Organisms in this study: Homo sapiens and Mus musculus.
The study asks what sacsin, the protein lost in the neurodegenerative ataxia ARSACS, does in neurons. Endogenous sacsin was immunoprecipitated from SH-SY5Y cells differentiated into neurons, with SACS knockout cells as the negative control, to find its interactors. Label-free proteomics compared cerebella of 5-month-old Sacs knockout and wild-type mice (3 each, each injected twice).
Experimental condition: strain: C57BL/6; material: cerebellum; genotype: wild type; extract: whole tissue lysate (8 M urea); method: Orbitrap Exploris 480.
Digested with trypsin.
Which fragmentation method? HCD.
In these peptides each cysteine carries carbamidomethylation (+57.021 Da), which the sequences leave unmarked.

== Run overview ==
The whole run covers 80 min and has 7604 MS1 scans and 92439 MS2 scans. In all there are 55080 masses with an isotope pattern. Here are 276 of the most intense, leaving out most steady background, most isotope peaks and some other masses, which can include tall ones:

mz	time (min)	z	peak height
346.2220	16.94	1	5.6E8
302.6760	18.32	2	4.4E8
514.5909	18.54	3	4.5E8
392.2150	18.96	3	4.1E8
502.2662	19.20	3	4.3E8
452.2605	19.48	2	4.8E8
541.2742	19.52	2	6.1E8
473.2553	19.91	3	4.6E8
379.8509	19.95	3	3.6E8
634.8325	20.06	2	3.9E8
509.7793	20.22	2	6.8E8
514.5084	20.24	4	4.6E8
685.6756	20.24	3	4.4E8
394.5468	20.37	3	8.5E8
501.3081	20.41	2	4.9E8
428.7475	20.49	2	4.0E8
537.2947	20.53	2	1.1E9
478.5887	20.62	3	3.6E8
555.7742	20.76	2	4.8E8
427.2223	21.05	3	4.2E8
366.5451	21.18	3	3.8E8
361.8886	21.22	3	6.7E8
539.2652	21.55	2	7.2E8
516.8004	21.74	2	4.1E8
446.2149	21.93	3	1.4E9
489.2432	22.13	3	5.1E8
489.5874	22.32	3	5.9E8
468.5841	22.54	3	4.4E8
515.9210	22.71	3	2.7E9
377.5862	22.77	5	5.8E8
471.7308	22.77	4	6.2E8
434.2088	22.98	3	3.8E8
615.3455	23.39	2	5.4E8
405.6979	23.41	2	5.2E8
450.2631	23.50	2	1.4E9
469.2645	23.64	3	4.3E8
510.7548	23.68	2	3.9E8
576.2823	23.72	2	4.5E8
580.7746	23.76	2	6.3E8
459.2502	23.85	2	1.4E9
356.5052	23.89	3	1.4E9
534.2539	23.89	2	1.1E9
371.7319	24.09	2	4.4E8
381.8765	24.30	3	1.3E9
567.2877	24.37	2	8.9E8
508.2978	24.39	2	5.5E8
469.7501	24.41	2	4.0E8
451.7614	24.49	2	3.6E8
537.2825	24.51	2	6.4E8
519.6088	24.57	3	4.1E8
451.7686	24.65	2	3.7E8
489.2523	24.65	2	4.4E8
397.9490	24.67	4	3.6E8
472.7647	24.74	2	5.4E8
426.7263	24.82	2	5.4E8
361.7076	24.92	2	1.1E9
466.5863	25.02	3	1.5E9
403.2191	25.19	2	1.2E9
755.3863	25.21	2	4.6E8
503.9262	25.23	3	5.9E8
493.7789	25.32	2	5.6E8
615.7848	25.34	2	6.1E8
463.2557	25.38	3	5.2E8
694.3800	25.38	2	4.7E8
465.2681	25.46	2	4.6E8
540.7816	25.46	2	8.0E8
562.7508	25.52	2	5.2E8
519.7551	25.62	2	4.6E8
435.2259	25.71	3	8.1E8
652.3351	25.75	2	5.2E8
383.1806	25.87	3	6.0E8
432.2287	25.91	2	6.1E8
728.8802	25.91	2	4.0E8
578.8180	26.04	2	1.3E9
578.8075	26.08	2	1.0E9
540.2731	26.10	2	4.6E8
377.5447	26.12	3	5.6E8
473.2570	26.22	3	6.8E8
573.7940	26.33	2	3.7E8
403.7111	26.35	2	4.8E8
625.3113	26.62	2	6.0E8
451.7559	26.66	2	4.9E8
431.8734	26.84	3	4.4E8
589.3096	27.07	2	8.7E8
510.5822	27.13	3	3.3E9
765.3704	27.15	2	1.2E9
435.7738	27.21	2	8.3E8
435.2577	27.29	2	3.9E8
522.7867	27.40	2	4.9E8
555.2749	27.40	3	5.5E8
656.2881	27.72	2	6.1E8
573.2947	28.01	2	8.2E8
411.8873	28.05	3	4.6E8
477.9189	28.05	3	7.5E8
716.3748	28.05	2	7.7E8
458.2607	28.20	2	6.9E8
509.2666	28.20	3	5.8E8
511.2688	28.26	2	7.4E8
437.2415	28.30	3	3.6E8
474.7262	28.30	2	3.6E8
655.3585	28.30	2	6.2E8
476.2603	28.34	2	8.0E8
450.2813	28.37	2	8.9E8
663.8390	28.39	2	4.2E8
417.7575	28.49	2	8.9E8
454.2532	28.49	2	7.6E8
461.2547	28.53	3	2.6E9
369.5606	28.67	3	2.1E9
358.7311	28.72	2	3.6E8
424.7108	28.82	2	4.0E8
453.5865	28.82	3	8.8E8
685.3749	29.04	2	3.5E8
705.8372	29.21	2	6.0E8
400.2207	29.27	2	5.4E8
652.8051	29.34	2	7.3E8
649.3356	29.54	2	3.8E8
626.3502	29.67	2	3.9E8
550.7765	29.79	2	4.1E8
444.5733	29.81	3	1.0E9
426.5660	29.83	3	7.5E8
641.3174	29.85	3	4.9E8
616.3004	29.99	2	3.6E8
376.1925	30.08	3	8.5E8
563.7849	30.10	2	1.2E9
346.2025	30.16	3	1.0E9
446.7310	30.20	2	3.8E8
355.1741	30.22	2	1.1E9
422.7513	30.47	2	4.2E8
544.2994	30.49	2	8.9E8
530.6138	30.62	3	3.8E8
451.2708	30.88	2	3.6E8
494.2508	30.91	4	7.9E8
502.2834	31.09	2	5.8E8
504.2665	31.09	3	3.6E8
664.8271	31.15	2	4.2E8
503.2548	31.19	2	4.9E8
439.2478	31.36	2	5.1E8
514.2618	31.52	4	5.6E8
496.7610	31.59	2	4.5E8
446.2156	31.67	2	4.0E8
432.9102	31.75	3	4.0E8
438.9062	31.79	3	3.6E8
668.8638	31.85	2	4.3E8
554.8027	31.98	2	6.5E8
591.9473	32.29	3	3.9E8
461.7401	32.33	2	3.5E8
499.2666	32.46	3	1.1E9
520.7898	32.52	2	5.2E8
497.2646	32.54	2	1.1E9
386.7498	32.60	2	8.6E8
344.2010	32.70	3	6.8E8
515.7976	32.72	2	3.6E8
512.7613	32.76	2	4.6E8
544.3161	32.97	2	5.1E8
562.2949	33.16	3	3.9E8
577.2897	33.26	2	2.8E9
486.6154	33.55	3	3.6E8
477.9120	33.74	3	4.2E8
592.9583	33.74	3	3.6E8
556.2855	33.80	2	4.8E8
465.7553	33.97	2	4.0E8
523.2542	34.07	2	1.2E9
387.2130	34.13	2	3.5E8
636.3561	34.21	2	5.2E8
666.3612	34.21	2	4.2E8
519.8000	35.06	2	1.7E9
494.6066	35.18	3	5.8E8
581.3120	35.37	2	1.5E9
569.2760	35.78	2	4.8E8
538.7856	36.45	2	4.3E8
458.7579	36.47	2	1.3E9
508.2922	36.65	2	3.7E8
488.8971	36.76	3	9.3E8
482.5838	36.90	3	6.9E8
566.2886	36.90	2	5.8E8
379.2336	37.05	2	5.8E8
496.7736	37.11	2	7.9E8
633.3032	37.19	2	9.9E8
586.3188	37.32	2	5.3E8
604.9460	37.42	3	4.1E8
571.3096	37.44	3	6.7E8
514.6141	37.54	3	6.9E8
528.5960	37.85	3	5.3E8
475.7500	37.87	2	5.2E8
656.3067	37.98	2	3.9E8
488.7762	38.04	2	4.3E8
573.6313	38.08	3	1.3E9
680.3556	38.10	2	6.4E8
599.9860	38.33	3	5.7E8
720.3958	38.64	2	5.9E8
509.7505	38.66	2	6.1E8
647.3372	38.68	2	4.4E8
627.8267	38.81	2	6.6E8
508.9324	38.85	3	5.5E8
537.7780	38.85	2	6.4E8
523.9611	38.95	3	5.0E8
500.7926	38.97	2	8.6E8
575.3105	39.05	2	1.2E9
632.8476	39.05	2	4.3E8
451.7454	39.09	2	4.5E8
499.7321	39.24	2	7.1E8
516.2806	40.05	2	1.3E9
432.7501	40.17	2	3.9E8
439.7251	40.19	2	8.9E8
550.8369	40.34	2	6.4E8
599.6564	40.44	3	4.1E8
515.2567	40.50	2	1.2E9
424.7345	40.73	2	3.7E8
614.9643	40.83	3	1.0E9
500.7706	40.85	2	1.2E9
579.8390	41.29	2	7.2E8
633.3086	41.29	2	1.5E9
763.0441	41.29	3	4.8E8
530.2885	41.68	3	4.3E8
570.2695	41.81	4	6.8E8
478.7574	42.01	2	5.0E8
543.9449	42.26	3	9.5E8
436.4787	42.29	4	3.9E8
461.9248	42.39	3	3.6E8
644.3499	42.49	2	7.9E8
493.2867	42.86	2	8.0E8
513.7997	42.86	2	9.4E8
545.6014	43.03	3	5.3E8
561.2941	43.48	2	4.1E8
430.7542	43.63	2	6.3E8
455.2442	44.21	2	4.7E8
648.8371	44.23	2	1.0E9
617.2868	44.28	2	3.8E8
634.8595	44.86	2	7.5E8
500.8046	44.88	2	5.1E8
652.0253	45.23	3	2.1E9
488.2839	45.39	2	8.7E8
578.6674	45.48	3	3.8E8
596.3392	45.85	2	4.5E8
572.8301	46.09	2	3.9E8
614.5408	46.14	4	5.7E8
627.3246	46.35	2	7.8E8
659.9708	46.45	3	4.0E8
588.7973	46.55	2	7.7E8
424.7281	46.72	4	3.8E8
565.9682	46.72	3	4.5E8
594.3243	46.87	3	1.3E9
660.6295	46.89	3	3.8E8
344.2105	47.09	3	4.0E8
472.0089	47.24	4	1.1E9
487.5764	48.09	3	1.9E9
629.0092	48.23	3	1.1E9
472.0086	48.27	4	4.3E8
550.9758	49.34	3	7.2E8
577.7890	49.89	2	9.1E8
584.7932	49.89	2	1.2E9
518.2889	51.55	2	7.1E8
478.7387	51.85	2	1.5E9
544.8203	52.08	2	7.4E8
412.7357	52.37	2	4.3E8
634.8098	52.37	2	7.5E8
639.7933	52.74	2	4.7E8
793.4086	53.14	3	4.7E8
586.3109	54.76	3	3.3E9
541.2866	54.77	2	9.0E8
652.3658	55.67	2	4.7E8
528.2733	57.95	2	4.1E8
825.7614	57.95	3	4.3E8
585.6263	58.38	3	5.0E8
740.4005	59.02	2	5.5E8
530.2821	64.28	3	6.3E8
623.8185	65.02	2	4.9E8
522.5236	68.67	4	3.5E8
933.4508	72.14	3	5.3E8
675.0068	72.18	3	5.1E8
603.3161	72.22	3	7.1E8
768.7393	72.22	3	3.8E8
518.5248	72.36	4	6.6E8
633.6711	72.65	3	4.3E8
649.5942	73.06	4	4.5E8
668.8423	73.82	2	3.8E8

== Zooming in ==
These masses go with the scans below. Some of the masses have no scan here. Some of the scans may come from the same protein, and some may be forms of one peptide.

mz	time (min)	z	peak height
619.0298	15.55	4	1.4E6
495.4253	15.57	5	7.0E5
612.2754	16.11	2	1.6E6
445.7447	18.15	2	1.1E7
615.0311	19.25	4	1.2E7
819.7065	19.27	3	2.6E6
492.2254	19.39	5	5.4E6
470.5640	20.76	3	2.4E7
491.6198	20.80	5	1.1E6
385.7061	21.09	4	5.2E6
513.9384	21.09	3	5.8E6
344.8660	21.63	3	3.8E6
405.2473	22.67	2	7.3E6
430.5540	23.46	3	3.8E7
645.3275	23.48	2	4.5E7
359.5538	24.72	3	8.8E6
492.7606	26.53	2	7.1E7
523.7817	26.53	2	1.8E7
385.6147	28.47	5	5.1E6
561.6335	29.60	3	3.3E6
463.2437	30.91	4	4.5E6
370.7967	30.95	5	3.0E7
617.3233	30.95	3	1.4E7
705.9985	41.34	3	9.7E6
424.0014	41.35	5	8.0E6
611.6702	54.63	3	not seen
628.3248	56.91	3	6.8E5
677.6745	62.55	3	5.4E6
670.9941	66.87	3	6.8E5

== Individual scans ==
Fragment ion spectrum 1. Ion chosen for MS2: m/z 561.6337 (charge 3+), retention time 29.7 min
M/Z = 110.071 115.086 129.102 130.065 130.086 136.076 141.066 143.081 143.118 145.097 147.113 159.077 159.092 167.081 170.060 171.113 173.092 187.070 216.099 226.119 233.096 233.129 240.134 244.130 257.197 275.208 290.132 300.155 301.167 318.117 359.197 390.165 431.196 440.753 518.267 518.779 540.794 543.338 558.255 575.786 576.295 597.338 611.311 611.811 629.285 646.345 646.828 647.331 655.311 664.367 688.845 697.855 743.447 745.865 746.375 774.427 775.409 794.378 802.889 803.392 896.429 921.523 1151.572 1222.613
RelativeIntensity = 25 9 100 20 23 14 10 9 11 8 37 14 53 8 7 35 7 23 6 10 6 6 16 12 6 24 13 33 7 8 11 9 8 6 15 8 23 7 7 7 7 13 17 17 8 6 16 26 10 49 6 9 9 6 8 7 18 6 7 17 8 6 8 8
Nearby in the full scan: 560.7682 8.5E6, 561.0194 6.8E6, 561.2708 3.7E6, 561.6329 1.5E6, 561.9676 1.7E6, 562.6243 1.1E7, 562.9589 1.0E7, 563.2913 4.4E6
Peptide matches:
1) RSSVLVTHAELMPDK - 90%
Source protein: DmX-like protein 2 (Dmxl2, Q8BPN8)
Peak annotations: y1-H2O = 129.10, y1 = 147.11, imm(H) = 110.07, b10++ = 540.79, y1-NH3 = 130.09, y7 = 803.39, b11++ = 597.34, y2-H2O = 244.13, y3 = 359.20, b7 = 743.45, b8++ = 440.75

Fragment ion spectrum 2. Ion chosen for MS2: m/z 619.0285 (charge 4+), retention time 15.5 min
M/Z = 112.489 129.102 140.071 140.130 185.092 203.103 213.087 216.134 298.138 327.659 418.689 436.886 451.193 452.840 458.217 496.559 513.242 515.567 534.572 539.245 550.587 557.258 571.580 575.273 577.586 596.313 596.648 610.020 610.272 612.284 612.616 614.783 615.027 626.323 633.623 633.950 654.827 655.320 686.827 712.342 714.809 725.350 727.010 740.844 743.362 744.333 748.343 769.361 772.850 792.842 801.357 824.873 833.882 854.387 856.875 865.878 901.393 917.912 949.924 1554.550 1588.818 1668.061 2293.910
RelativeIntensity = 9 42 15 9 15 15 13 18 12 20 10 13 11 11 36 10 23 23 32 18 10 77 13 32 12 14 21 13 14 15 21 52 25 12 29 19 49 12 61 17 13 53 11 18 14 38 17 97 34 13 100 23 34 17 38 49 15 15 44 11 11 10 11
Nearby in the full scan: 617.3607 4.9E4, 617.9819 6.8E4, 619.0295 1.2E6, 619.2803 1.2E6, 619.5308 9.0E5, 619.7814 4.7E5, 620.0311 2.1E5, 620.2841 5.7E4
Peptide matches:
1) ETSKEPAEGGDGSHRLGDAQEM(ox)R - 90%
Source protein: Synaptic vesicle membrane protein VAT-1 homolog-like (Vat1l, Q80TB8)
Peak annotations: y15++ = 801.36, y15-CH4SO++ = 769.36, b5-H2O = 557.26, y12++ = 686.83, b7-H2O = 725.35, precursor-NH3++++ = 614.78, y12-CH4SO++ = 654.83, y16++ = 865.88, y18++ = 949.92, y13++ = 744.33, y16-H2O++ = 856.88, y12+++ = 458.22, y16-CH4SO++ = 833.88, y14++ = 772.85, y15+++ = 534.57, b5 = 575.27, y18+++ = 633.62, y14+++ = 515.57, b6-H2O++ = 327.66, int SK = 216.13, y14-CH4SO++ = 740.84, b8-H2O = 854.39, y21+++ = 748.34, a2 = 203.10, y17++ = 901.39, b7 = 743.36, y15-NH3++ = 792.84, b2-H2O = 213.09, int EPA = 298.14, y16+++ = 577.59, y3 = 451.19, y13+++ = 496.56

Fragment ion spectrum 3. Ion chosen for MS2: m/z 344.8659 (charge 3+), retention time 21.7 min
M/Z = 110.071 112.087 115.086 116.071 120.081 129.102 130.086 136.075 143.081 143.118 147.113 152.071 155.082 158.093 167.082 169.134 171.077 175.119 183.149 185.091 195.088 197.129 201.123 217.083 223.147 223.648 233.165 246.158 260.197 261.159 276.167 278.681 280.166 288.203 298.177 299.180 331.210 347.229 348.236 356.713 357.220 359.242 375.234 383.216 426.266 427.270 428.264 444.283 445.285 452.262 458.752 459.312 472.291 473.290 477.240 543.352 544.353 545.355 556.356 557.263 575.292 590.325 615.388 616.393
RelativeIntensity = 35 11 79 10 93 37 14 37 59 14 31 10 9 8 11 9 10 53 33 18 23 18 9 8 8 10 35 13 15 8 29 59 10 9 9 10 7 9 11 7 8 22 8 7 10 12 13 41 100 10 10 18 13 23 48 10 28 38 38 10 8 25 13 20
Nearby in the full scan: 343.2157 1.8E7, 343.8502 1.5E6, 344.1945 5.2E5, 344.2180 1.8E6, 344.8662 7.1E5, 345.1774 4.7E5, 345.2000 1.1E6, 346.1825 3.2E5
Peptide matches:
1) FITDPGVRK - 95%
Source protein: Heat shock 70 kDa protein 12B (Hspa12b, Q9CZJ2)
Peak annotations: imm(F) = 120.08, y5++ = 278.68, y5 = 556.36, y1-H2O = 129.10, a2 = 233.17, y1 = 147.11, y1-NH3 = 130.09, imm(R-NH3) = 112.09, b2 = 261.16

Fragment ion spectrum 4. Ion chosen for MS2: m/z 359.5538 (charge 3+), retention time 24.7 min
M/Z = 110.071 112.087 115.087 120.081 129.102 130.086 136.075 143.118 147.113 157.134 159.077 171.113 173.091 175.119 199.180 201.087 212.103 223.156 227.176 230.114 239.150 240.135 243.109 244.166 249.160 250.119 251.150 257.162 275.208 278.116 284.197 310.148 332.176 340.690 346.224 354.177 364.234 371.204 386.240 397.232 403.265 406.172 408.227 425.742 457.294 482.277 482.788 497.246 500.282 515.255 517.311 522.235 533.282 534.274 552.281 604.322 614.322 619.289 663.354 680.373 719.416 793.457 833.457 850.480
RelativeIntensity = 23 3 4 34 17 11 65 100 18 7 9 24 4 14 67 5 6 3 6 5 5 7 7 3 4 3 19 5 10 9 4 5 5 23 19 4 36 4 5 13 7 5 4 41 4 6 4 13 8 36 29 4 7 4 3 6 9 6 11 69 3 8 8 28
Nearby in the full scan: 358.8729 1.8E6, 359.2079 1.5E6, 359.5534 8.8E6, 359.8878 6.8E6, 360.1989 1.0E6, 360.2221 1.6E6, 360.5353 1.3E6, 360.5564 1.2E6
Peptide matches:
1) LIGLYNQKK - 99%
Source protein: Synaptic vesicle membrane protein VAT-1 homolog-like (Vat1l, Q80TB8)
Peak annotations: int IG-CO = 143.12, y5 = 680.37, a2 = 199.18, imm(Y) = 136.08, y7++ = 425.74, y4 = 517.31, y7 = 850.48, int IG = 171.11, y5++ = 340.69, y1 = 147.11, y1-H2O = 129.10, y6++ = 397.23, y1-NH3 = 130.09, y2 = 275.21, int YN = 278.12, y4-NH3 = 500.28, y7-NH3 = 833.46, y6 = 793.46, int NQ = 243.11, y3 = 403.27, b2 = 227.18, y3-NH3 = 386.24, int YNQ = 406.17, y5-NH3++ = 332.18, int QK = 257.16, b3 = 284.20, int NQK = 371.20, int YN-CO = 250.12

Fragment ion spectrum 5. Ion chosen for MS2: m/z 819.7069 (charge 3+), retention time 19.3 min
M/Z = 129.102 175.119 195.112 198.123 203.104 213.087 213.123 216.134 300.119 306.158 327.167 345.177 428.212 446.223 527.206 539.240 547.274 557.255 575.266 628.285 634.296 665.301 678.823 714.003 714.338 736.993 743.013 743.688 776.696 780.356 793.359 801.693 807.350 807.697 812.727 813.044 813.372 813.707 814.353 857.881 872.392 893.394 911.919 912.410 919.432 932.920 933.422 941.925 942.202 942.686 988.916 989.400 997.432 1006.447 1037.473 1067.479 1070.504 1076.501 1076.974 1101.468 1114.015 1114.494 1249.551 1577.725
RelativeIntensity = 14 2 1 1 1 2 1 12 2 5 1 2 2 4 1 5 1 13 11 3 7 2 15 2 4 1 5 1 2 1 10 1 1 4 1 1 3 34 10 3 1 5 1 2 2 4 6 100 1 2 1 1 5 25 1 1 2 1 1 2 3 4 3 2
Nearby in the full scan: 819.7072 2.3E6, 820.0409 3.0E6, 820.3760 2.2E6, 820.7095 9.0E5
Against scan 2, the neutral mass is about 15.99 Da lighter. Recurring here: that scan's b5. Shifted by that mass, divided by the ion's charge: scan 2's y12++ to 678.82, y15++ to 793.36, y16++ to 857.88, y17++ to 893.39, y18++ to 941.93.
Peptide matches:
1) ETSKEPAEGGDGSHRLGDAQEMR - 99%
Source protein: Synaptic vesicle membrane protein VAT-1 homolog-like (Vat1l, Q80TB8)
Peak annotations: y18++ = 941.93, precursor-H2O+++ = 813.71, y19++ = 1006.45, y12++ = 678.82, b5-H2O = 557.26, int SK = 216.13, b5 = 575.27, y15++ = 793.36, y5 = 634.30, y18-NH3++ = 933.42, y21+++ = 743.01, y19-H2O++ = 997.43, y2 = 306.16, y17++ = 893.39, y20+++ isotope = 714.34, b4 = 446.22, y18-H2O++ = 932.92, y16++ = 857.88, y21++ = 1114.02, b18++ = 912.41, b3-H2O = 300.12, b4-H2O = 428.21, y22+++ = 776.70, y20++ = 1070.50, y8 = 919.43, y1 = 175.12, b2-H2O = 213.09, int SKE = 345.18, y20+++ = 714.00, b11 = 1101.47, a5 = 547.27, int SK-H2O = 198.12, b8 = 872.39, int SKE-H2O = 327.17, b21-H2O++ = 1067.48, int PAEGGD = 527.21, a2 = 203.10

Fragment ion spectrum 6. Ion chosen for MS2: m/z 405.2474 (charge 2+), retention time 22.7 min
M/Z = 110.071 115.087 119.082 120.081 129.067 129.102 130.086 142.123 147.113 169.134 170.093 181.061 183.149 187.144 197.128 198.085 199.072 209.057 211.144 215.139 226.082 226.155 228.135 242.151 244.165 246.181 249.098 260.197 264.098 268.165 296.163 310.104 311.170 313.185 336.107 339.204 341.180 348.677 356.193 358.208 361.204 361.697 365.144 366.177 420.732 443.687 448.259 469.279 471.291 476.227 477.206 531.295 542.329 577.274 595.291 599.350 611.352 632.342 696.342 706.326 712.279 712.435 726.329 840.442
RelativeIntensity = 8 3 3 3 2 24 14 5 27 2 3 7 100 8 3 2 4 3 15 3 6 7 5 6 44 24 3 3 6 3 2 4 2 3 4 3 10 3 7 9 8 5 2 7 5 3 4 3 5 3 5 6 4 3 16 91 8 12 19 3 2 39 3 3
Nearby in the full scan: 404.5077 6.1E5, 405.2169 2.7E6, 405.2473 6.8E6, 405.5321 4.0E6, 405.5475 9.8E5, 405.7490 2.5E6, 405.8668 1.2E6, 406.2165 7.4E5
Peptide matches:
1) PIGALNPK - 99%
Source protein: Neurobeachin (Nbea, Q9EPN1) (or a close relative)
Peak annotations: a2 = 183.15, y6 = 599.35, y2 = 244.17, y7 = 712.44, y1 = 147.11, y1-H2O = 129.10, b2 = 211.14, y1-NH3 = 130.09, y3-NH3 = 341.18, y3 = 358.21, int GALN = 356.19, y2-H2O = 226.16, int IGA = 242.15, y4 = 471.29, int LN = 228.14, y5 = 542.33, b4 = 339.20, b3 = 268.17, int GA = 129.07

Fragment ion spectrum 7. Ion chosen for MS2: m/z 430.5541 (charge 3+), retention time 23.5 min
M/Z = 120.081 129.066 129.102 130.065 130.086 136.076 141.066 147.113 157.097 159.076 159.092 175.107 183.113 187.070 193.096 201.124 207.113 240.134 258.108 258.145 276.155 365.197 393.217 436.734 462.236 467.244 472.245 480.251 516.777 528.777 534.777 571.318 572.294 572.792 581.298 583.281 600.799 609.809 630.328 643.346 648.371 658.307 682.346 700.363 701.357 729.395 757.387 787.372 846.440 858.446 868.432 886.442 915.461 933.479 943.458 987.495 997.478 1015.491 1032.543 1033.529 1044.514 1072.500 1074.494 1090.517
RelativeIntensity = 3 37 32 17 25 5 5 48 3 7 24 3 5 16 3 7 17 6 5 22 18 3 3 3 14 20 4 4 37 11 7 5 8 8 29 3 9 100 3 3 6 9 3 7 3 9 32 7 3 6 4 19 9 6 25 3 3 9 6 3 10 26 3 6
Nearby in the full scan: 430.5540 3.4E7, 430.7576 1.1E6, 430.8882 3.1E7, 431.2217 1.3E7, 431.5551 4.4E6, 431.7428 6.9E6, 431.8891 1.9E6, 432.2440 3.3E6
Peptide matches:
1) AGEVSREVWEK - 99%
Source protein: Long-chain specific acyl-CoA dehydrogenase, mitochondrial (Acadl, P51174)
Peak annotations: y10++ = 609.81, y1 = 147.11, b2 = 129.07, y8++ = 516.78, y1-H2O = 129.10, y9++ = 581.30, y1-NH3 = 130.09, imm(W) = 159.09, y2-H2O = 258.15, y7++ = 467.24, y2 = 276.16, int GE = 187.07, y3 = 462.24, y10-H2O++ = 600.80, y7-H2O = 915.46, y9-H2O++ isotope = 572.79, y9-H2O++ = 572.29, int GE-CO = 159.08, y7 = 933.48, y8 = 1032.54, b3 = 258.11, b6-NH3 = 583.28, y6 = 846.44, b9-NH3 = 997.48

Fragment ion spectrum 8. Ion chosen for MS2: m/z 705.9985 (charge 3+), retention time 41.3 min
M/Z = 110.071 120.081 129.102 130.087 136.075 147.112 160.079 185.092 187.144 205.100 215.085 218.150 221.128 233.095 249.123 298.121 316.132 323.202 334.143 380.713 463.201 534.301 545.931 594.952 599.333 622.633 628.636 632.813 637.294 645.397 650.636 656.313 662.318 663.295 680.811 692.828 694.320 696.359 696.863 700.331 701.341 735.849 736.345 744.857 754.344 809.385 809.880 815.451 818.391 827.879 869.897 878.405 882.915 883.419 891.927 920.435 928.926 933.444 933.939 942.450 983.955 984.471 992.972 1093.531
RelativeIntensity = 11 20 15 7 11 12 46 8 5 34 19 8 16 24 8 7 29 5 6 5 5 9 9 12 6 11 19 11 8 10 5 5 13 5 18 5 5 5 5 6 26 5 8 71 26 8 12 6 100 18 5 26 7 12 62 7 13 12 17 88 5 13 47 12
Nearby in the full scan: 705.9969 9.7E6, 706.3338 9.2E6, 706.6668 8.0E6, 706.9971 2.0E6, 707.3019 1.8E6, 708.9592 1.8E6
Peptide matches:
1) MTTFFSHNFNEDRWRK - 99%
Source protein: DmX-like protein 2 (Dmxl2, Q8BPN8)
Peak annotations: y12++ = 818.39, y14++ = 942.45, y11++ = 744.86, y13++ = 891.93, y15++ = 992.97, a2 = 205.10, b3-H2O = 316.13, y10++ = 701.34, b2 = 233.10, imm(F) = 120.08, y14+++ = 628.64, b2-H2O = 215.09, y14-NH3++ = 933.94, int TF-CO = 221.13, y1-H2O = 129.10, y15+++ = 662.32, y14-H2O++ = 933.44, y13+++ = 594.95, y12-NH3++ = 809.88, y13-NH3++ = 883.42, y1 = 147.11, imm(H) = 110.07, y9++ = 632.81, y4 = 645.40, int TF = 249.12, y11-NH3++ = 736.35, y12-H2O++ = 809.39, y13-H2O++ = 882.92, y1-NH3 = 130.09, b3 = 334.14, y11-H2O++ = 735.85, y4++ = 323.20, y5++ = 380.71, b4-H2O = 463.20, y10-NH3++ = 692.83

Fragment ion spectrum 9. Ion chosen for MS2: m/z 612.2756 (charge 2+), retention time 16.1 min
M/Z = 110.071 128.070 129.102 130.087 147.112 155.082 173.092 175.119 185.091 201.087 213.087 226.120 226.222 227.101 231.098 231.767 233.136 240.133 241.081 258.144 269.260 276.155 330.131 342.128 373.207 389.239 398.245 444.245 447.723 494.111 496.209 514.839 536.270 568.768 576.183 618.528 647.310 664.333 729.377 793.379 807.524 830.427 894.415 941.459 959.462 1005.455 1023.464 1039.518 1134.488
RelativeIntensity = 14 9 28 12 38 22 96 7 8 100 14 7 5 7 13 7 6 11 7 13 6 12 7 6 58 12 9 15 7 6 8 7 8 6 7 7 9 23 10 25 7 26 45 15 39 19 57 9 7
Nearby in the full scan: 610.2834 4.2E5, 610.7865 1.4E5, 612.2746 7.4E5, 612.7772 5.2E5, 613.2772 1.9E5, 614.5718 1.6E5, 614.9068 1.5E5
Peptide matches:
1) AEETEQM(ox)IEK - 99%
Source protein: Synaptic vesicle membrane protein VAT-1 homolog-like (Vat1l, Q80TB8)
Peak annotations: b2 = 201.09, a2 = 173.09, y8 = 1023.46, y7 = 894.42, y8-CH4SO = 959.46, y1 = 147.11, y1-H2O = 129.10, y7-CH4SO = 830.43, y6 = 793.38, y5 = 664.33, y8-H2O = 1005.46, int ET-H2O = 213.09, y2-H2O = 258.14, int ET = 231.10, y2 = 276.16, y1-NH3 = 130.09, y3 = 389.24, y6-CH4SO = 729.38, y5-NH3 = 647.31, y4 = 536.27, y9-H2O = 1134.49, b3 = 330.13, y7++ = 447.72

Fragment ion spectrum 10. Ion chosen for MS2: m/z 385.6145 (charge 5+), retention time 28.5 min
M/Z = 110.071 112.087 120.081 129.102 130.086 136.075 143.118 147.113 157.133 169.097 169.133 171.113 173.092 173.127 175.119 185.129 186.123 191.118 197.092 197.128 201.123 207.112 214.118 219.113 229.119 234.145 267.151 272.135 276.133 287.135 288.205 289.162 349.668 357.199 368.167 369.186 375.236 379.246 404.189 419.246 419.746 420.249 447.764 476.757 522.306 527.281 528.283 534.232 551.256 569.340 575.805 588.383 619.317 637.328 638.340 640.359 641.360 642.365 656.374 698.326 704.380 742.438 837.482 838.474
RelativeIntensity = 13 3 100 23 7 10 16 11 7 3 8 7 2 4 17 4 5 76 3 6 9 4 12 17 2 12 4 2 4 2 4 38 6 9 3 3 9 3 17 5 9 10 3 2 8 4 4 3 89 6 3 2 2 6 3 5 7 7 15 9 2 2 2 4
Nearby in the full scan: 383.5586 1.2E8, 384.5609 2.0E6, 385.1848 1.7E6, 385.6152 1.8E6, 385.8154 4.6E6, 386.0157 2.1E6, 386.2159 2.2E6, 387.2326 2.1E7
Peptide matches:
1) LAVAYKQPIHHN(deam)GFISK - 35%
Source protein: DmX-like protein 2 (Dmxl2, Q8BPN8), if the peptide is right
Peak annotations: imm(F) = 120.08, y1-H2O = 129.10, imm(H) = 110.07, y2 = 234.15, y1 = 147.11, imm(Y) = 136.08, y1-NH3 = 130.09, a2 = 157.13, b2 = 185.13, y9++ = 527.28, y10++ = 575.81

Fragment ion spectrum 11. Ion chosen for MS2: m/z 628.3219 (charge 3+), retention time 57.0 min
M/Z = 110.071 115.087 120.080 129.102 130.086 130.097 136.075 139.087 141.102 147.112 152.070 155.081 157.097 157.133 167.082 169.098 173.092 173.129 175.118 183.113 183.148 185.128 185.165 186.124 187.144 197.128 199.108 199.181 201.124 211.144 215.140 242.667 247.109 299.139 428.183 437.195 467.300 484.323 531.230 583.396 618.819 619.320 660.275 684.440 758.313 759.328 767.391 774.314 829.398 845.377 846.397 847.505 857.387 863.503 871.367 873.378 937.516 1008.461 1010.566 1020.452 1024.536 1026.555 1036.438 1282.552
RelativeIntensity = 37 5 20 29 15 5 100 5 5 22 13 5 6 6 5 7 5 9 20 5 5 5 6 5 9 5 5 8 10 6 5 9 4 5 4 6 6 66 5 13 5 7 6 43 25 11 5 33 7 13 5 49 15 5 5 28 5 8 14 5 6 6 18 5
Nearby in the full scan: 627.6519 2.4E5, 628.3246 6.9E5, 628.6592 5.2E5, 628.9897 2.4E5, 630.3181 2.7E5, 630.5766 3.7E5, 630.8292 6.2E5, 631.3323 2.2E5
Peptide matches:
1) RGW(ox)DENVYYTVPLVR - 70%
Source protein: Protein NipSnap homolog 1 (Nipsnap1, O55125), if the peptide is right
Peak annotations: imm(Y) = 136.08, y4 = 484.32, y7 = 847.51, y6 = 684.44, b6 = 774.31, b7 = 873.38, y1 = 175.12, b8 = 1036.44, y8 = 1010.57, y5 = 583.40, int TV = 201.12, y4++ = 242.67, int TV-CO = 173.13, b7++ = 437.20, b5 = 660.28, int PL = 211.14, y4-NH3 = 467.30, b10-H2O = 1282.55, b4 = 531.23, int PL-CO = 183.15, int VP = 197.13, int TV-H2O = 183.11, b14-NH3++ = 846.40, int YYT = 428.18

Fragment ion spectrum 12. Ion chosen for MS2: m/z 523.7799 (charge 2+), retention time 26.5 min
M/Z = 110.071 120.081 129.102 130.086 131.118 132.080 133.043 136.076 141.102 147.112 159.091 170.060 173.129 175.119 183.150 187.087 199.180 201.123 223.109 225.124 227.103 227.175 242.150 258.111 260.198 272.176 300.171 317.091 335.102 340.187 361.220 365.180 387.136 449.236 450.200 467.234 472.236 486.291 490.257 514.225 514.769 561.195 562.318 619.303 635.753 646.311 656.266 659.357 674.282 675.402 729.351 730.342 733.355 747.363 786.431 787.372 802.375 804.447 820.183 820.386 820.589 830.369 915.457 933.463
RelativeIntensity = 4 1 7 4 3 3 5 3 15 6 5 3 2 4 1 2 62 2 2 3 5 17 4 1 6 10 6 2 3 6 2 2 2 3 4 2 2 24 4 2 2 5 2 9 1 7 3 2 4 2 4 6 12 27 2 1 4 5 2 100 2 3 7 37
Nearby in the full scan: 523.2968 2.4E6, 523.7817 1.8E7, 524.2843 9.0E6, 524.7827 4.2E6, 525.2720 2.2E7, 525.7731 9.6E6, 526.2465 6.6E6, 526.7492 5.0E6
Peptide matches:
1) ILSSCPEIK - 99%
Source protein: Pyridoxal phosphate homeostasis protein (Plpbp, Q9Z2Y8)
Peak annotations: y7 = 820.39, a2 = 199.18, y8 = 933.46, y4 = 486.29, b2 = 227.18, y6 = 733.36, y5 = 646.31, y8-H2O = 915.46, y1-H2O = 129.10, int PEI = 340.19, y1 = 147.11, y2 = 260.20, int PE = 227.10, imm(C(cam)) = 133.04, y7-H2O = 802.38, y1-NH3 = 130.09, int SSC = 335.10, int SSC-H2O = 317.09, int LS-CO = 173.13, int LS = 201.12, y8++ = 467.23, precursor-H2O++ = 514.77, b7 = 787.37

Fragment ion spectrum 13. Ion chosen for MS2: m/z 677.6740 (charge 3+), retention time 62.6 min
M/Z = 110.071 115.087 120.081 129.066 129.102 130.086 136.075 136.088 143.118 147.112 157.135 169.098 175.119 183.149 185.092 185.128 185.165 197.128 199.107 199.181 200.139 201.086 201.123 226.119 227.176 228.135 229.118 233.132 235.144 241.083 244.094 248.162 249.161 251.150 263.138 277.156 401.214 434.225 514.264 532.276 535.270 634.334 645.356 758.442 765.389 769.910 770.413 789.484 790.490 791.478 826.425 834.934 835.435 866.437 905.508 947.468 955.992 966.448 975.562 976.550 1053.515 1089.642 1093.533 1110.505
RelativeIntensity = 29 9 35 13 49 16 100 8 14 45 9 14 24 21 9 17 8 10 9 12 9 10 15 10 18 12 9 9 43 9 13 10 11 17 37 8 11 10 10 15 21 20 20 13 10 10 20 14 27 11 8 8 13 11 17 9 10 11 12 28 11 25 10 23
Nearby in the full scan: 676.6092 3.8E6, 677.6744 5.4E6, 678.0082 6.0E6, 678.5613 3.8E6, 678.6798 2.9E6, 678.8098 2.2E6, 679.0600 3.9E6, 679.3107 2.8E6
Peptide matches:
1) PLGTYILYGSSNMVTGETK - 99%
Source protein: Synaptic vesicle membrane protein VAT-1 homolog-like (Vat1l, Q80TB8)
Peak annotations: imm(Y) = 136.08, y1-H2O = 129.10, y1 = 147.11, y11 = 1110.51, a2 = 183.15, y5 = 535.27, b6 = 645.36, y6 = 634.33, y1-NH3 = 130.09, b5 = 532.28, b7 = 758.44, y9 = 966.45, y4 = 434.23, b5-H2O = 514.26, y7 = 765.39, y2 = 248.16

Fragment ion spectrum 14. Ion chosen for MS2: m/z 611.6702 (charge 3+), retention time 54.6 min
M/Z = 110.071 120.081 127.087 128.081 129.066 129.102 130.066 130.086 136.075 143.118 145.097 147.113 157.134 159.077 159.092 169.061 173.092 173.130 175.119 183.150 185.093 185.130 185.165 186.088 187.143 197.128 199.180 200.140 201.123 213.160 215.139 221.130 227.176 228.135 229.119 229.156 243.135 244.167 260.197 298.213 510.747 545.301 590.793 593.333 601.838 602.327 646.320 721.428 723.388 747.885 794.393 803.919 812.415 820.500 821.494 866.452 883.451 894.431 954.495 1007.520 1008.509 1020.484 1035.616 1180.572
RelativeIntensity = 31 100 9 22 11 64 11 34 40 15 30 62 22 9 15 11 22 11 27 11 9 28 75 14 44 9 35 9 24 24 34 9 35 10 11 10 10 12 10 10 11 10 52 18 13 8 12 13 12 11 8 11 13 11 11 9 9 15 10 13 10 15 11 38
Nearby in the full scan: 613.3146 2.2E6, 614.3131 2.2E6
Peptide matches:
1) LLIALEPEAASVYCRK - 90%
Source protein: Heat shock 70 kDa protein 12B (Hspa12b, Q9CZJ2)
Peak annotations: y1-H2O = 129.10, y1 = 147.11, y10++ = 590.79, imm(Y) = 136.08, y10 = 1180.57, a2 = 199.18, b2 = 227.18, y1-NH3 = 130.09, y6 = 812.42, y11-H2O++ = 646.32, y14++ = 803.92, int LIA = 298.21, y8 = 954.50, y7 = 883.45, y6-H2O = 794.39

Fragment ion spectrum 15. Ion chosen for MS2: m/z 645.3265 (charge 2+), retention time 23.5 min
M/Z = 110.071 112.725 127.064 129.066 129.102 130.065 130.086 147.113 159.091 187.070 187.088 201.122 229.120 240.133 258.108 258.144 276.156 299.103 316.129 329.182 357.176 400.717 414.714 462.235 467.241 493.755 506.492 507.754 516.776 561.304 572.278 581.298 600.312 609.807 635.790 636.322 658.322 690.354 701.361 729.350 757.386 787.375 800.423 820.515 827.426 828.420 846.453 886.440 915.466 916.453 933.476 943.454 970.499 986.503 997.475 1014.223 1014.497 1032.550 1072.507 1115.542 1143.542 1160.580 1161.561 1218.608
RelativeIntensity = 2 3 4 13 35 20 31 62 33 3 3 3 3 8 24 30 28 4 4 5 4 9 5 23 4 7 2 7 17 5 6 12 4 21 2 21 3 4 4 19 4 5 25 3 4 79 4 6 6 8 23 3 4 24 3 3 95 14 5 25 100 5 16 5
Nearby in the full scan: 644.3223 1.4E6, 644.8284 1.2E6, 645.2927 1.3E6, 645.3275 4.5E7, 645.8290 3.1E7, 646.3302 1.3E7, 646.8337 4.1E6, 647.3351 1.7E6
Same neutral mass as scan 7, in a different charge state and at about the same time. Shared peaks include scan 7's y3, y6, y7, y7++, y8, y8++, y9++ and y10++.
Peptide matches:
1) AGEVSREVWEK - 99%
Source protein: Long-chain specific acyl-CoA dehydrogenase, mitochondrial (Acadl, P51174)
Peak annotations: b10 = 1143.54, b9 = 1014.50, b8 = 828.42, y1 = 147.11, y1-H2O = 129.10, imm(W) = 159.09, y1-NH3 = 130.09, y2-H2O = 258.14, y2 = 276.16, a8 = 800.42, a10 = 1115.54, a9 = 986.50, b3 = 258.11, y7 = 933.48, y3 = 462.24, precursor-H2O++ = 636.32, y10++ = 609.81, b7 = 729.35, y8++ = 516.78, y8 = 1032.55, b2 = 129.07, y9++ = 581.30, y7-NH3 = 916.45, b9++ = 507.75, b10++ = 572.28, y7-H2O = 915.47, b8++ = 414.71, y4 = 561.30, a4 = 329.18, y10 = 1218.61, b6 = 600.31, int WE = 316.13, b4 = 357.18, y6 = 846.45, a7 = 701.36, y5 = 690.35, y7++ = 467.24, int EV = 229.12, b9-NH3 = 997.48, int GE = 187.07, int EV-CO = 201.12

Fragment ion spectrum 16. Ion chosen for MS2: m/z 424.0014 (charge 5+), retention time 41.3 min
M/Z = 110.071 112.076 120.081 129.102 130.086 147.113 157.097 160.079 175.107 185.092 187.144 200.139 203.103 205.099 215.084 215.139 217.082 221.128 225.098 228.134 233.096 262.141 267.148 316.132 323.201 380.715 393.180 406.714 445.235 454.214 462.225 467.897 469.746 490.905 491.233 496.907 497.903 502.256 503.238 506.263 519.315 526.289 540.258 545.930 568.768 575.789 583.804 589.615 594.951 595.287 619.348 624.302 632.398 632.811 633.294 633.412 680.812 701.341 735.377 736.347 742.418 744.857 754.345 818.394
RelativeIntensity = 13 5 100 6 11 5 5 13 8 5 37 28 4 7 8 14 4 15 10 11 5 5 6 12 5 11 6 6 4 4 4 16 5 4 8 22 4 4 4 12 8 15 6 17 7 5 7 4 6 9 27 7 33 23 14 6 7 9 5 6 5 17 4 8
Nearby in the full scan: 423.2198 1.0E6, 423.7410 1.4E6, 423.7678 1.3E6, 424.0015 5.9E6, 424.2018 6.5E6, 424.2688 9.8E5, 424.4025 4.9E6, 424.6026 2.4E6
Same neutral mass as scan 8, at another charge and at about the same time. The peaks in common include that scan's y1, y4++, y5++, y9++, y10++, y11++, y12++ and y13+++.
Peptide matches:
1) MTTFFSHNFNEDRWRK - 99%
Source protein: DmX-like protein 2 (Dmxl2, Q8BPN8)
Peak annotations: imm(F) = 120.08, y9++ = 632.81, y11+++ = 496.91, y11++ = 744.86, y12+++ = 545.93, y10+++ = 467.90, imm(H) = 110.07, b3-H2O = 316.13, y1-NH3 = 130.09, y5++ = 380.72, int SH = 225.10, y10++ = 701.34, y13+++ isotope = 595.29, b2-H2O = 215.08, int TT-CO = 175.11, y12++ = 818.39, y9-NH3++ = 624.30, a2 = 205.10, y13+++ = 594.95, y11-NH3++ = 736.35, y1-H2O = 129.10, y8++ = 575.79, b2 = 233.10, y4++ = 323.20, y1 = 147.11, int TT-H2O = 185.09, y6++ = 445.24, int TT = 203.10, y7++ = 502.26

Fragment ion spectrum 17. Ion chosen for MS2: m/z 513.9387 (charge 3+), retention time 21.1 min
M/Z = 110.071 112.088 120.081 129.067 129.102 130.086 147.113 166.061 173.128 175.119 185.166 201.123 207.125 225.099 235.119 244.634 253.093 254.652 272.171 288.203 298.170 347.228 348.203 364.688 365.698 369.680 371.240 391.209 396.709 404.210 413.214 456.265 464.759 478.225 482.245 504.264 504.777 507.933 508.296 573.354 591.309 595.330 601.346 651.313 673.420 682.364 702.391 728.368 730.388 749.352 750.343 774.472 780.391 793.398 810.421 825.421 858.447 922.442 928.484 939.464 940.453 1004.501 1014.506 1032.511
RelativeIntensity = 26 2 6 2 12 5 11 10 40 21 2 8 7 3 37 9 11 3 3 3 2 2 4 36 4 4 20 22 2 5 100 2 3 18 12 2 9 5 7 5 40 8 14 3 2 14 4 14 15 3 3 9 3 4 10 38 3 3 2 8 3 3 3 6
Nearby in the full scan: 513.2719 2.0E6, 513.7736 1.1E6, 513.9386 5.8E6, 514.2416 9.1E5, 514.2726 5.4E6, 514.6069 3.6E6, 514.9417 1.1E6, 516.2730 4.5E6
Peptide matches:
1) RSFPIEQSSHPVR - 99%
Source protein: WD repeat-containing protein 13 (Wdr13, Q91V09)
Peak annotations: imm(H) = 110.07, b3 = 391.21, y1 = 175.12, y3 = 371.24, b6 = 730.39, b5 = 601.35, y6 = 682.36, y7 = 810.42, b4++ = 244.63, y8 = 939.46, y5 = 595.33, y4 = 508.30, imm(F) = 120.08, b9 = 1032.51, precursor-H2O+++ = 507.93, a5 = 573.35, a6 = 702.39, y7-NH3 = 793.40, b6++ = 365.70, b7 = 858.45, y4++ = 254.65, b9-H2O = 1014.51, y8-NH3 = 922.44, y7-H2O++ = 396.71, imm(R-NH3) = 112.09, y5++ = 298.17

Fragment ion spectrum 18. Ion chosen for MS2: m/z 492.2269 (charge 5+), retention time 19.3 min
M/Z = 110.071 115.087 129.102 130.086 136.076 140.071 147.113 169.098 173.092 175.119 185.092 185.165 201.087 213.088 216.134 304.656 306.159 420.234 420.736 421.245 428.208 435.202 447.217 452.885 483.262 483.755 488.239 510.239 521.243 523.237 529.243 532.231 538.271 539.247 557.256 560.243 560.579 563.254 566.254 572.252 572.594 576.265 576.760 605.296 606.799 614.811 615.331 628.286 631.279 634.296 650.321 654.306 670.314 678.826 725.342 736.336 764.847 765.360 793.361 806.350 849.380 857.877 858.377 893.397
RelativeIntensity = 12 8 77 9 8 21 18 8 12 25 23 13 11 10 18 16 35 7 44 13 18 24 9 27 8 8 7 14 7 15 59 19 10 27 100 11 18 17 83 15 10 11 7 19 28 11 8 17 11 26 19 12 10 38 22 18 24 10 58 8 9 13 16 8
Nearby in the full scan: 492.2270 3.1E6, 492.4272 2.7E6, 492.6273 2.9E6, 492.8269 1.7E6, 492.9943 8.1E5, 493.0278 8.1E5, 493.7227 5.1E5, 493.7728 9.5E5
Same neutral mass as scan 5, at another charge and at about the same time. Recurring here: scan 5's y1, y2, y5, y12++, y15++, y16++ and y17++.
Peptide matches:
1) ETSKEPAEGGDGSHRLGDAQEMR - 99%
Source protein: Synaptic vesicle membrane protein VAT-1 homolog-like (Vat1l, Q80TB8)
Peak annotations: b5-H2O = 557.26, y15+++ = 529.24, y15++ = 793.36, y12++ = 678.83, y2 = 306.16, y10++ = 606.80, y12+++ = 452.89, y5 = 634.30, y1 = 175.12, y3 = 435.20, y14++ = 764.85, b7-H2O = 725.34, y11++ = 650.32, int SK = 216.13, y13++ = 736.34, b4-H2O = 428.21, y18+++ = 628.29, y4 = 563.25, y16++ isotope = 858.38, y16+++ = 572.25, y14+++ = 510.24, y16++ = 857.88, b6-H2O = 654.31, int AE-CO = 173.09, imm(H) = 110.07, int AE = 201.09, y9++ = 538.27, b2-H2O = 213.09, y12-NH3++ = 670.31, y16-NH3++ = 849.38, int PA = 169.10, y17++ = 893.40, y7 = 806.35

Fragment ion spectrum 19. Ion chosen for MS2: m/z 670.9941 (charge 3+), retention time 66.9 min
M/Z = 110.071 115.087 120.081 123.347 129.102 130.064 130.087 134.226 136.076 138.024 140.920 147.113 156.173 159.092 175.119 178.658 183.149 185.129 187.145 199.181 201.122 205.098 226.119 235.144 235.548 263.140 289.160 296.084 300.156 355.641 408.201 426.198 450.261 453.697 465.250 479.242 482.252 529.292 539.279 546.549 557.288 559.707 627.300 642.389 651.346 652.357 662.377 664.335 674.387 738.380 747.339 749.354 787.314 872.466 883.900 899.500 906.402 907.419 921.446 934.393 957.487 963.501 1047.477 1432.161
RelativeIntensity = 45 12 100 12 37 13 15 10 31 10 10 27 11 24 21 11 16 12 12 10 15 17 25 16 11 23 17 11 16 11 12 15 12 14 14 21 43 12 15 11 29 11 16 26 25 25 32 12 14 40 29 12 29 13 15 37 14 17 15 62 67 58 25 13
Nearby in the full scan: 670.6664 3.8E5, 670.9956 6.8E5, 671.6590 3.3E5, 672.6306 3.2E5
Peptide matches:
1) SSAMHLCFLPQSPLM(ox)FK picked at isotope +1 - 80%
2) SSAMHLCFLPQSP(ox)LMFK picked at isotope +1 - 5%
Source protein: Neurobeachin (Nbea, Q9EPN1)
Peak annotations (first sequence): imm(F) = 120.08, b8 = 934.39, y8 = 963.50, imm(H) = 110.07, y8++ = 482.25, y6 = 738.38, y1-H2O = 129.10, y8-CH4SO = 899.50, b7 = 787.31, y1 = 147.11, y5 = 651.35, b9 = 1047.48, b6 = 627.30, y1-NH3 = 130.09, y6-CH4SO = 674.39, a8 = 906.40

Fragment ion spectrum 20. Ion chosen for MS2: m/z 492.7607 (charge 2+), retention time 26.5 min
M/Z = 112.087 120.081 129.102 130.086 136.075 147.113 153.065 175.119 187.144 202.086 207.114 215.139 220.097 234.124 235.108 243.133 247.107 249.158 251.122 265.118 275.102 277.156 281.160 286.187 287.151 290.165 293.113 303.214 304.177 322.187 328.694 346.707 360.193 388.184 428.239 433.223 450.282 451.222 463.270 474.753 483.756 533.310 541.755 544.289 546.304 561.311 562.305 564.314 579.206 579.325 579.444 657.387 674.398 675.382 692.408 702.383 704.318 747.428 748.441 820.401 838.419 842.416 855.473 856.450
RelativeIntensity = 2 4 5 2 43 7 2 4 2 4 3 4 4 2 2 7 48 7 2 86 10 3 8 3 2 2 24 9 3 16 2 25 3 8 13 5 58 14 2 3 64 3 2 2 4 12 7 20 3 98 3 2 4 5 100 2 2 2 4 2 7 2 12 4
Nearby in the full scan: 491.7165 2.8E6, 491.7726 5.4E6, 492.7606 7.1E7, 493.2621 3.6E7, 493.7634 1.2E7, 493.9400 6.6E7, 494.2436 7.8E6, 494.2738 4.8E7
Peptide matches:
1) EYLEFRK - 99%
Source protein: Protein NipSnap homolog 1 (Nipsnap1, O55125)
Peak annotations: y5 = 692.41, y4 = 579.33, a2 = 265.12, precursor-H2O++ = 483.76, y3 = 450.28, imm(Y) = 136.08, y5++ = 346.71, b2 = 293.11, y6++ = 428.24, y6 = 855.47, y4-H2O = 561.31, b2-H2O = 275.10, y2 = 303.21, b3-H2O = 388.18, y4-H2O++ = 281.16, int LE = 243.13, int YL-CO = 249.16, y1 = 147.11, y5-NH3 = 675.38, y1-H2O = 129.10, imm(F) = 120.08, int LE-CO = 215.14, int LEFR = 546.30, y5-H2O = 674.40, int YL = 277.16, int FR = 304.18, y2-NH3 = 286.19, y1-NH3 = 130.09, b6-H2O = 820.40, y4++ = 290.17, imm(R-NH3) = 112.09

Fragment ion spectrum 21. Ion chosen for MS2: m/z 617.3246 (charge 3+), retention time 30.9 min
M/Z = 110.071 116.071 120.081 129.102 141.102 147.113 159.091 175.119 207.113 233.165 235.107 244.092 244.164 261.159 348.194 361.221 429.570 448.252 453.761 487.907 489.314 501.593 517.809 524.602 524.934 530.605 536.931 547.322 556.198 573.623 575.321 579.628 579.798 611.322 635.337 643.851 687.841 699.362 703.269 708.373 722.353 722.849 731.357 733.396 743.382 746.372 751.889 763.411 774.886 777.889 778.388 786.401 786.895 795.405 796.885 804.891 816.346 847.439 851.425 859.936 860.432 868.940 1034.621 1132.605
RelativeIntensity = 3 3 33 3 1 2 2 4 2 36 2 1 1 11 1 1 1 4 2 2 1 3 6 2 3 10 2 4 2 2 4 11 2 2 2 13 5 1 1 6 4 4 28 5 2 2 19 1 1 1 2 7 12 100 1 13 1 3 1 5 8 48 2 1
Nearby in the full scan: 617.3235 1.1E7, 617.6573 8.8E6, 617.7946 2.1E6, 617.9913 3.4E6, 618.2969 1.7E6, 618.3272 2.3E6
Peptide matches:
1) IFSSEHDIFRESVRK - 99%
Source protein: Long-chain specific acyl-CoA dehydrogenase, mitochondrial (Acadl, P51174)
Peak annotations: y13++ = 795.41, y14++ = 868.94, a2 = 233.17, imm(F) = 120.08, y12++ = 751.89, y10++ = 643.85, y13-NH3++ = 786.90, y14+++ = 579.63, b2 = 261.16, y13+++ = 530.61, y14-NH3++ = 860.43, y13-H2O++ = 786.40, y11++ = 708.37, y8++ = 517.81, y14-H2O++ = 859.94, y9++ = 575.32, y1-H2O = 129.10, imm(H) = 110.07, y12+++ = 501.59, y12-NH3++ = 743.38, precursor-H2O+++ = 611.32, int FS = 235.11, y10-NH3++ = 635.34, int FS-CO = 207.11, y1 = 147.11, b3 = 348.19, y4 = 489.31, b7 = 816.35, y11-H2O++ = 699.36, y9-NH3 = 1132.61

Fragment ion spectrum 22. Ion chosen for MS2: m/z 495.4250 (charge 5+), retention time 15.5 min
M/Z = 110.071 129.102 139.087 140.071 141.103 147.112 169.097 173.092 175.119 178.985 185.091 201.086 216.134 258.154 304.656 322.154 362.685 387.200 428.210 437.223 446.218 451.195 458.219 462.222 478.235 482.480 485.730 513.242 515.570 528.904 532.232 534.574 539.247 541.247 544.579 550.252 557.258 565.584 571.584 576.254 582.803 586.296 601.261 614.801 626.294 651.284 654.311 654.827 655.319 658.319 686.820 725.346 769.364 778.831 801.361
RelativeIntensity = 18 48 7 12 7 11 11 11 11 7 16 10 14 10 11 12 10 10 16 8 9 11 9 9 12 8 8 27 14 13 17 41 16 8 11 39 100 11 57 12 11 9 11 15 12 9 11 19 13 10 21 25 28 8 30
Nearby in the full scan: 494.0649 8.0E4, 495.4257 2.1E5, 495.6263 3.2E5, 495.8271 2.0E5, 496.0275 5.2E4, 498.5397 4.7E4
Same neutral mass as scan 2, in a different charge state and at about the same time. The peaks in common include scan 2's y3, y12++, y12+++, y14+++, y15++ and y15+++.
Peptide matches:
1) ETSKEPAEGGDGSHRLGDAQEM(ox)R - 90%
Source protein: Synaptic vesicle membrane protein VAT-1 homolog-like (Vat1l, Q80TB8)
Peak annotations: b5-H2O = 557.26, y15+++ = 534.57, y15++ = 801.36, b7-H2O = 725.35, y12++ = 686.82, y12-CH4SO++ = 654.83, imm(H) = 110.07, b4-H2O = 428.21, y10++ = 614.80, y14+++ = 515.57, y2 = 322.15, y17+++ = 601.26, y3 = 451.20, y1 = 175.12, b6-H2O = 654.31, y11++ = 658.32, y2-CH4SO = 258.15, y3-CH4SO = 387.20, y12+++ = 458.22, b4 = 446.22, y5-CH4SO = 586.30

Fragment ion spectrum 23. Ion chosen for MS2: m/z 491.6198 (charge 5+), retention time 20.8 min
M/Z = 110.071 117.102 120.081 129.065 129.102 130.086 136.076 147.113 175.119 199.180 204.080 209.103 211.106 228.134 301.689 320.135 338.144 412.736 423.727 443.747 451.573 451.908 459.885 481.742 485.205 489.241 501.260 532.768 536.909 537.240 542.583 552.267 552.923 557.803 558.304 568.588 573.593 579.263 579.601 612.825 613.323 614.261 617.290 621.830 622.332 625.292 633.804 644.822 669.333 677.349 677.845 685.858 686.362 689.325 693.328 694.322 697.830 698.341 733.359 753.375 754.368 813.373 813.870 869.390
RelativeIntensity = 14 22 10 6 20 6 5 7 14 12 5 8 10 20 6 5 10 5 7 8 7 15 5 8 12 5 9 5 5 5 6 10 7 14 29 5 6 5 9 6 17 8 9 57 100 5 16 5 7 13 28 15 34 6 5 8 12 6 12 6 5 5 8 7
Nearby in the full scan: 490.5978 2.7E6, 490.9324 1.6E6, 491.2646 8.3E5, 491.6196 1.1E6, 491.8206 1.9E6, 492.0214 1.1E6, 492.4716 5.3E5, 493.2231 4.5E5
Peptide matches:
1) HAEFESQCAQYAADRREEEK - 99%
Source protein: Neurobeachin (Nbea, Q9EPN1)
Peak annotations: y1-H2O = 129.10, y10++ = 633.80, imm(H) = 110.07, y11++ = 697.83, b4 = 485.21, y12++ = 733.36, b3 = 338.14, imm(F) = 120.08, y9++ = 552.27, b5 = 614.26, b2 = 209.10, y13++ isotope = 813.87, y1 = 147.11, y6++ = 423.73, y1-NH3 = 130.09, y11-NH3++ = 689.33, y13+++ = 542.58, y12+++ = 489.24, b3-H2O = 320.14, imm(Y) = 136.08, y10-NH3++ = 625.29, y13++ = 813.37

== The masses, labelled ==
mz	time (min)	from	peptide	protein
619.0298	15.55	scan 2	ETSKEPAEGGDGSHRLGDAQEM(ox)R	Vat1l
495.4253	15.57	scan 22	ETSKEPAEGGDGSHRLGDAQEM(ox)R	Vat1l
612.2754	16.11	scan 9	AEETEQM(ox)IEK	Vat1l
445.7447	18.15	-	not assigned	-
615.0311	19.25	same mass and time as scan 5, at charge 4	ETSKEPAEGGDGSHRLGDAQEMR	Vat1l
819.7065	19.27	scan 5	ETSKEPAEGGDGSHRLGDAQEMR	Vat1l
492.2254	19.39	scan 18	ETSKEPAEGGDGSHRLGDAQEMR	Vat1l
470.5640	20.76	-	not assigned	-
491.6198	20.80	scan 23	HAEFESQCAQYAADRREEEK	Nbea
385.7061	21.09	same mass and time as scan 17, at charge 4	RSFPIEQSSHPVR	Wdr13
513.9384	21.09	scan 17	RSFPIEQSSHPVR	Wdr13
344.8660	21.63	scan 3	FITDPGVRK	Hspa12b
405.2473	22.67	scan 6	PIGALNPK	Nbea (or a close relative)
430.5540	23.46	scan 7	AGEVSREVWEK	Acadl
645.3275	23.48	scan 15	AGEVSREVWEK	Acadl
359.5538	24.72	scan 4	LIGLYNQKK	Vat1l
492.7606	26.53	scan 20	EYLEFRK	Nipsnap1
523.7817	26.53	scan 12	ILSSCPEIK	Plpbp
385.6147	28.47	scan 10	LAVAYKQPIHHN(deam)GFISK (only a guess)	Dmxl2, if the peptide is right
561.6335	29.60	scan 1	RSSVLVTHAELMPDK	Dmxl2
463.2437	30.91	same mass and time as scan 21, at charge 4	IFSSEHDIFRESVRK	Acadl
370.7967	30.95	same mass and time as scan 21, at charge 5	IFSSEHDIFRESVRK	Acadl
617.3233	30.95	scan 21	IFSSEHDIFRESVRK	Acadl
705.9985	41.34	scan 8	MTTFFSHNFNEDRWRK	Dmxl2
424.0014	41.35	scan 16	MTTFFSHNFNEDRWRK	Dmxl2
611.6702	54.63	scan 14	LLIALEPEAASVYCRK	Hspa12b
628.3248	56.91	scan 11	RGW(ox)DENVYYTVPLVR (uncertain)	Nipsnap1, if the peptide is right
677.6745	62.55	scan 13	PLGTYILYGSSNMVTGETK	Vat1l
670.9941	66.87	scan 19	SSAMHLCFLPQSPLM(ox)FK picked at isotope +1 (site uncertain)	Nbea

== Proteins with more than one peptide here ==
- Scans 1, 8 and 16: 2 peptides of DmX-like protein 2 (Dmxl2, Q8BPN8). These scans cover residues 324-338 and 1690-1705 of its 3032 residues. Scan 10 may belong here too.
- Scans 2, 4, 5, 9, 13, 18 and 22: 4 peptides of Synaptic vesicle membrane protein VAT-1 homolog-like (Vat1l, Q80TB8). These scans cover residues 9-41, 266-284 and 336-344 of its 417 residues.
- Scans 3 and 14: 2 peptides of Heat shock 70 kDa protein 12B (Hspa12b, Q9CZJ2). These scans cover residues 237-252 and 618-626 of its 685 residues.
- Scans 6, 19 and 23: 3 peptides of Neurobeachin (Nbea, Q9EPN1). These scans cover residues 1990-2009, 2336-2343 and 2554-2570 of its 2936 residues. 1 of the peptides could also come from a close relative.
- Scans 7, 15 and 21: 2 peptides of Long-chain specific acyl-CoA dehydrogenase, mitochondrial (Acadl, P51174). These scans cover residues 52-66 and 82-92 of its 430 residues.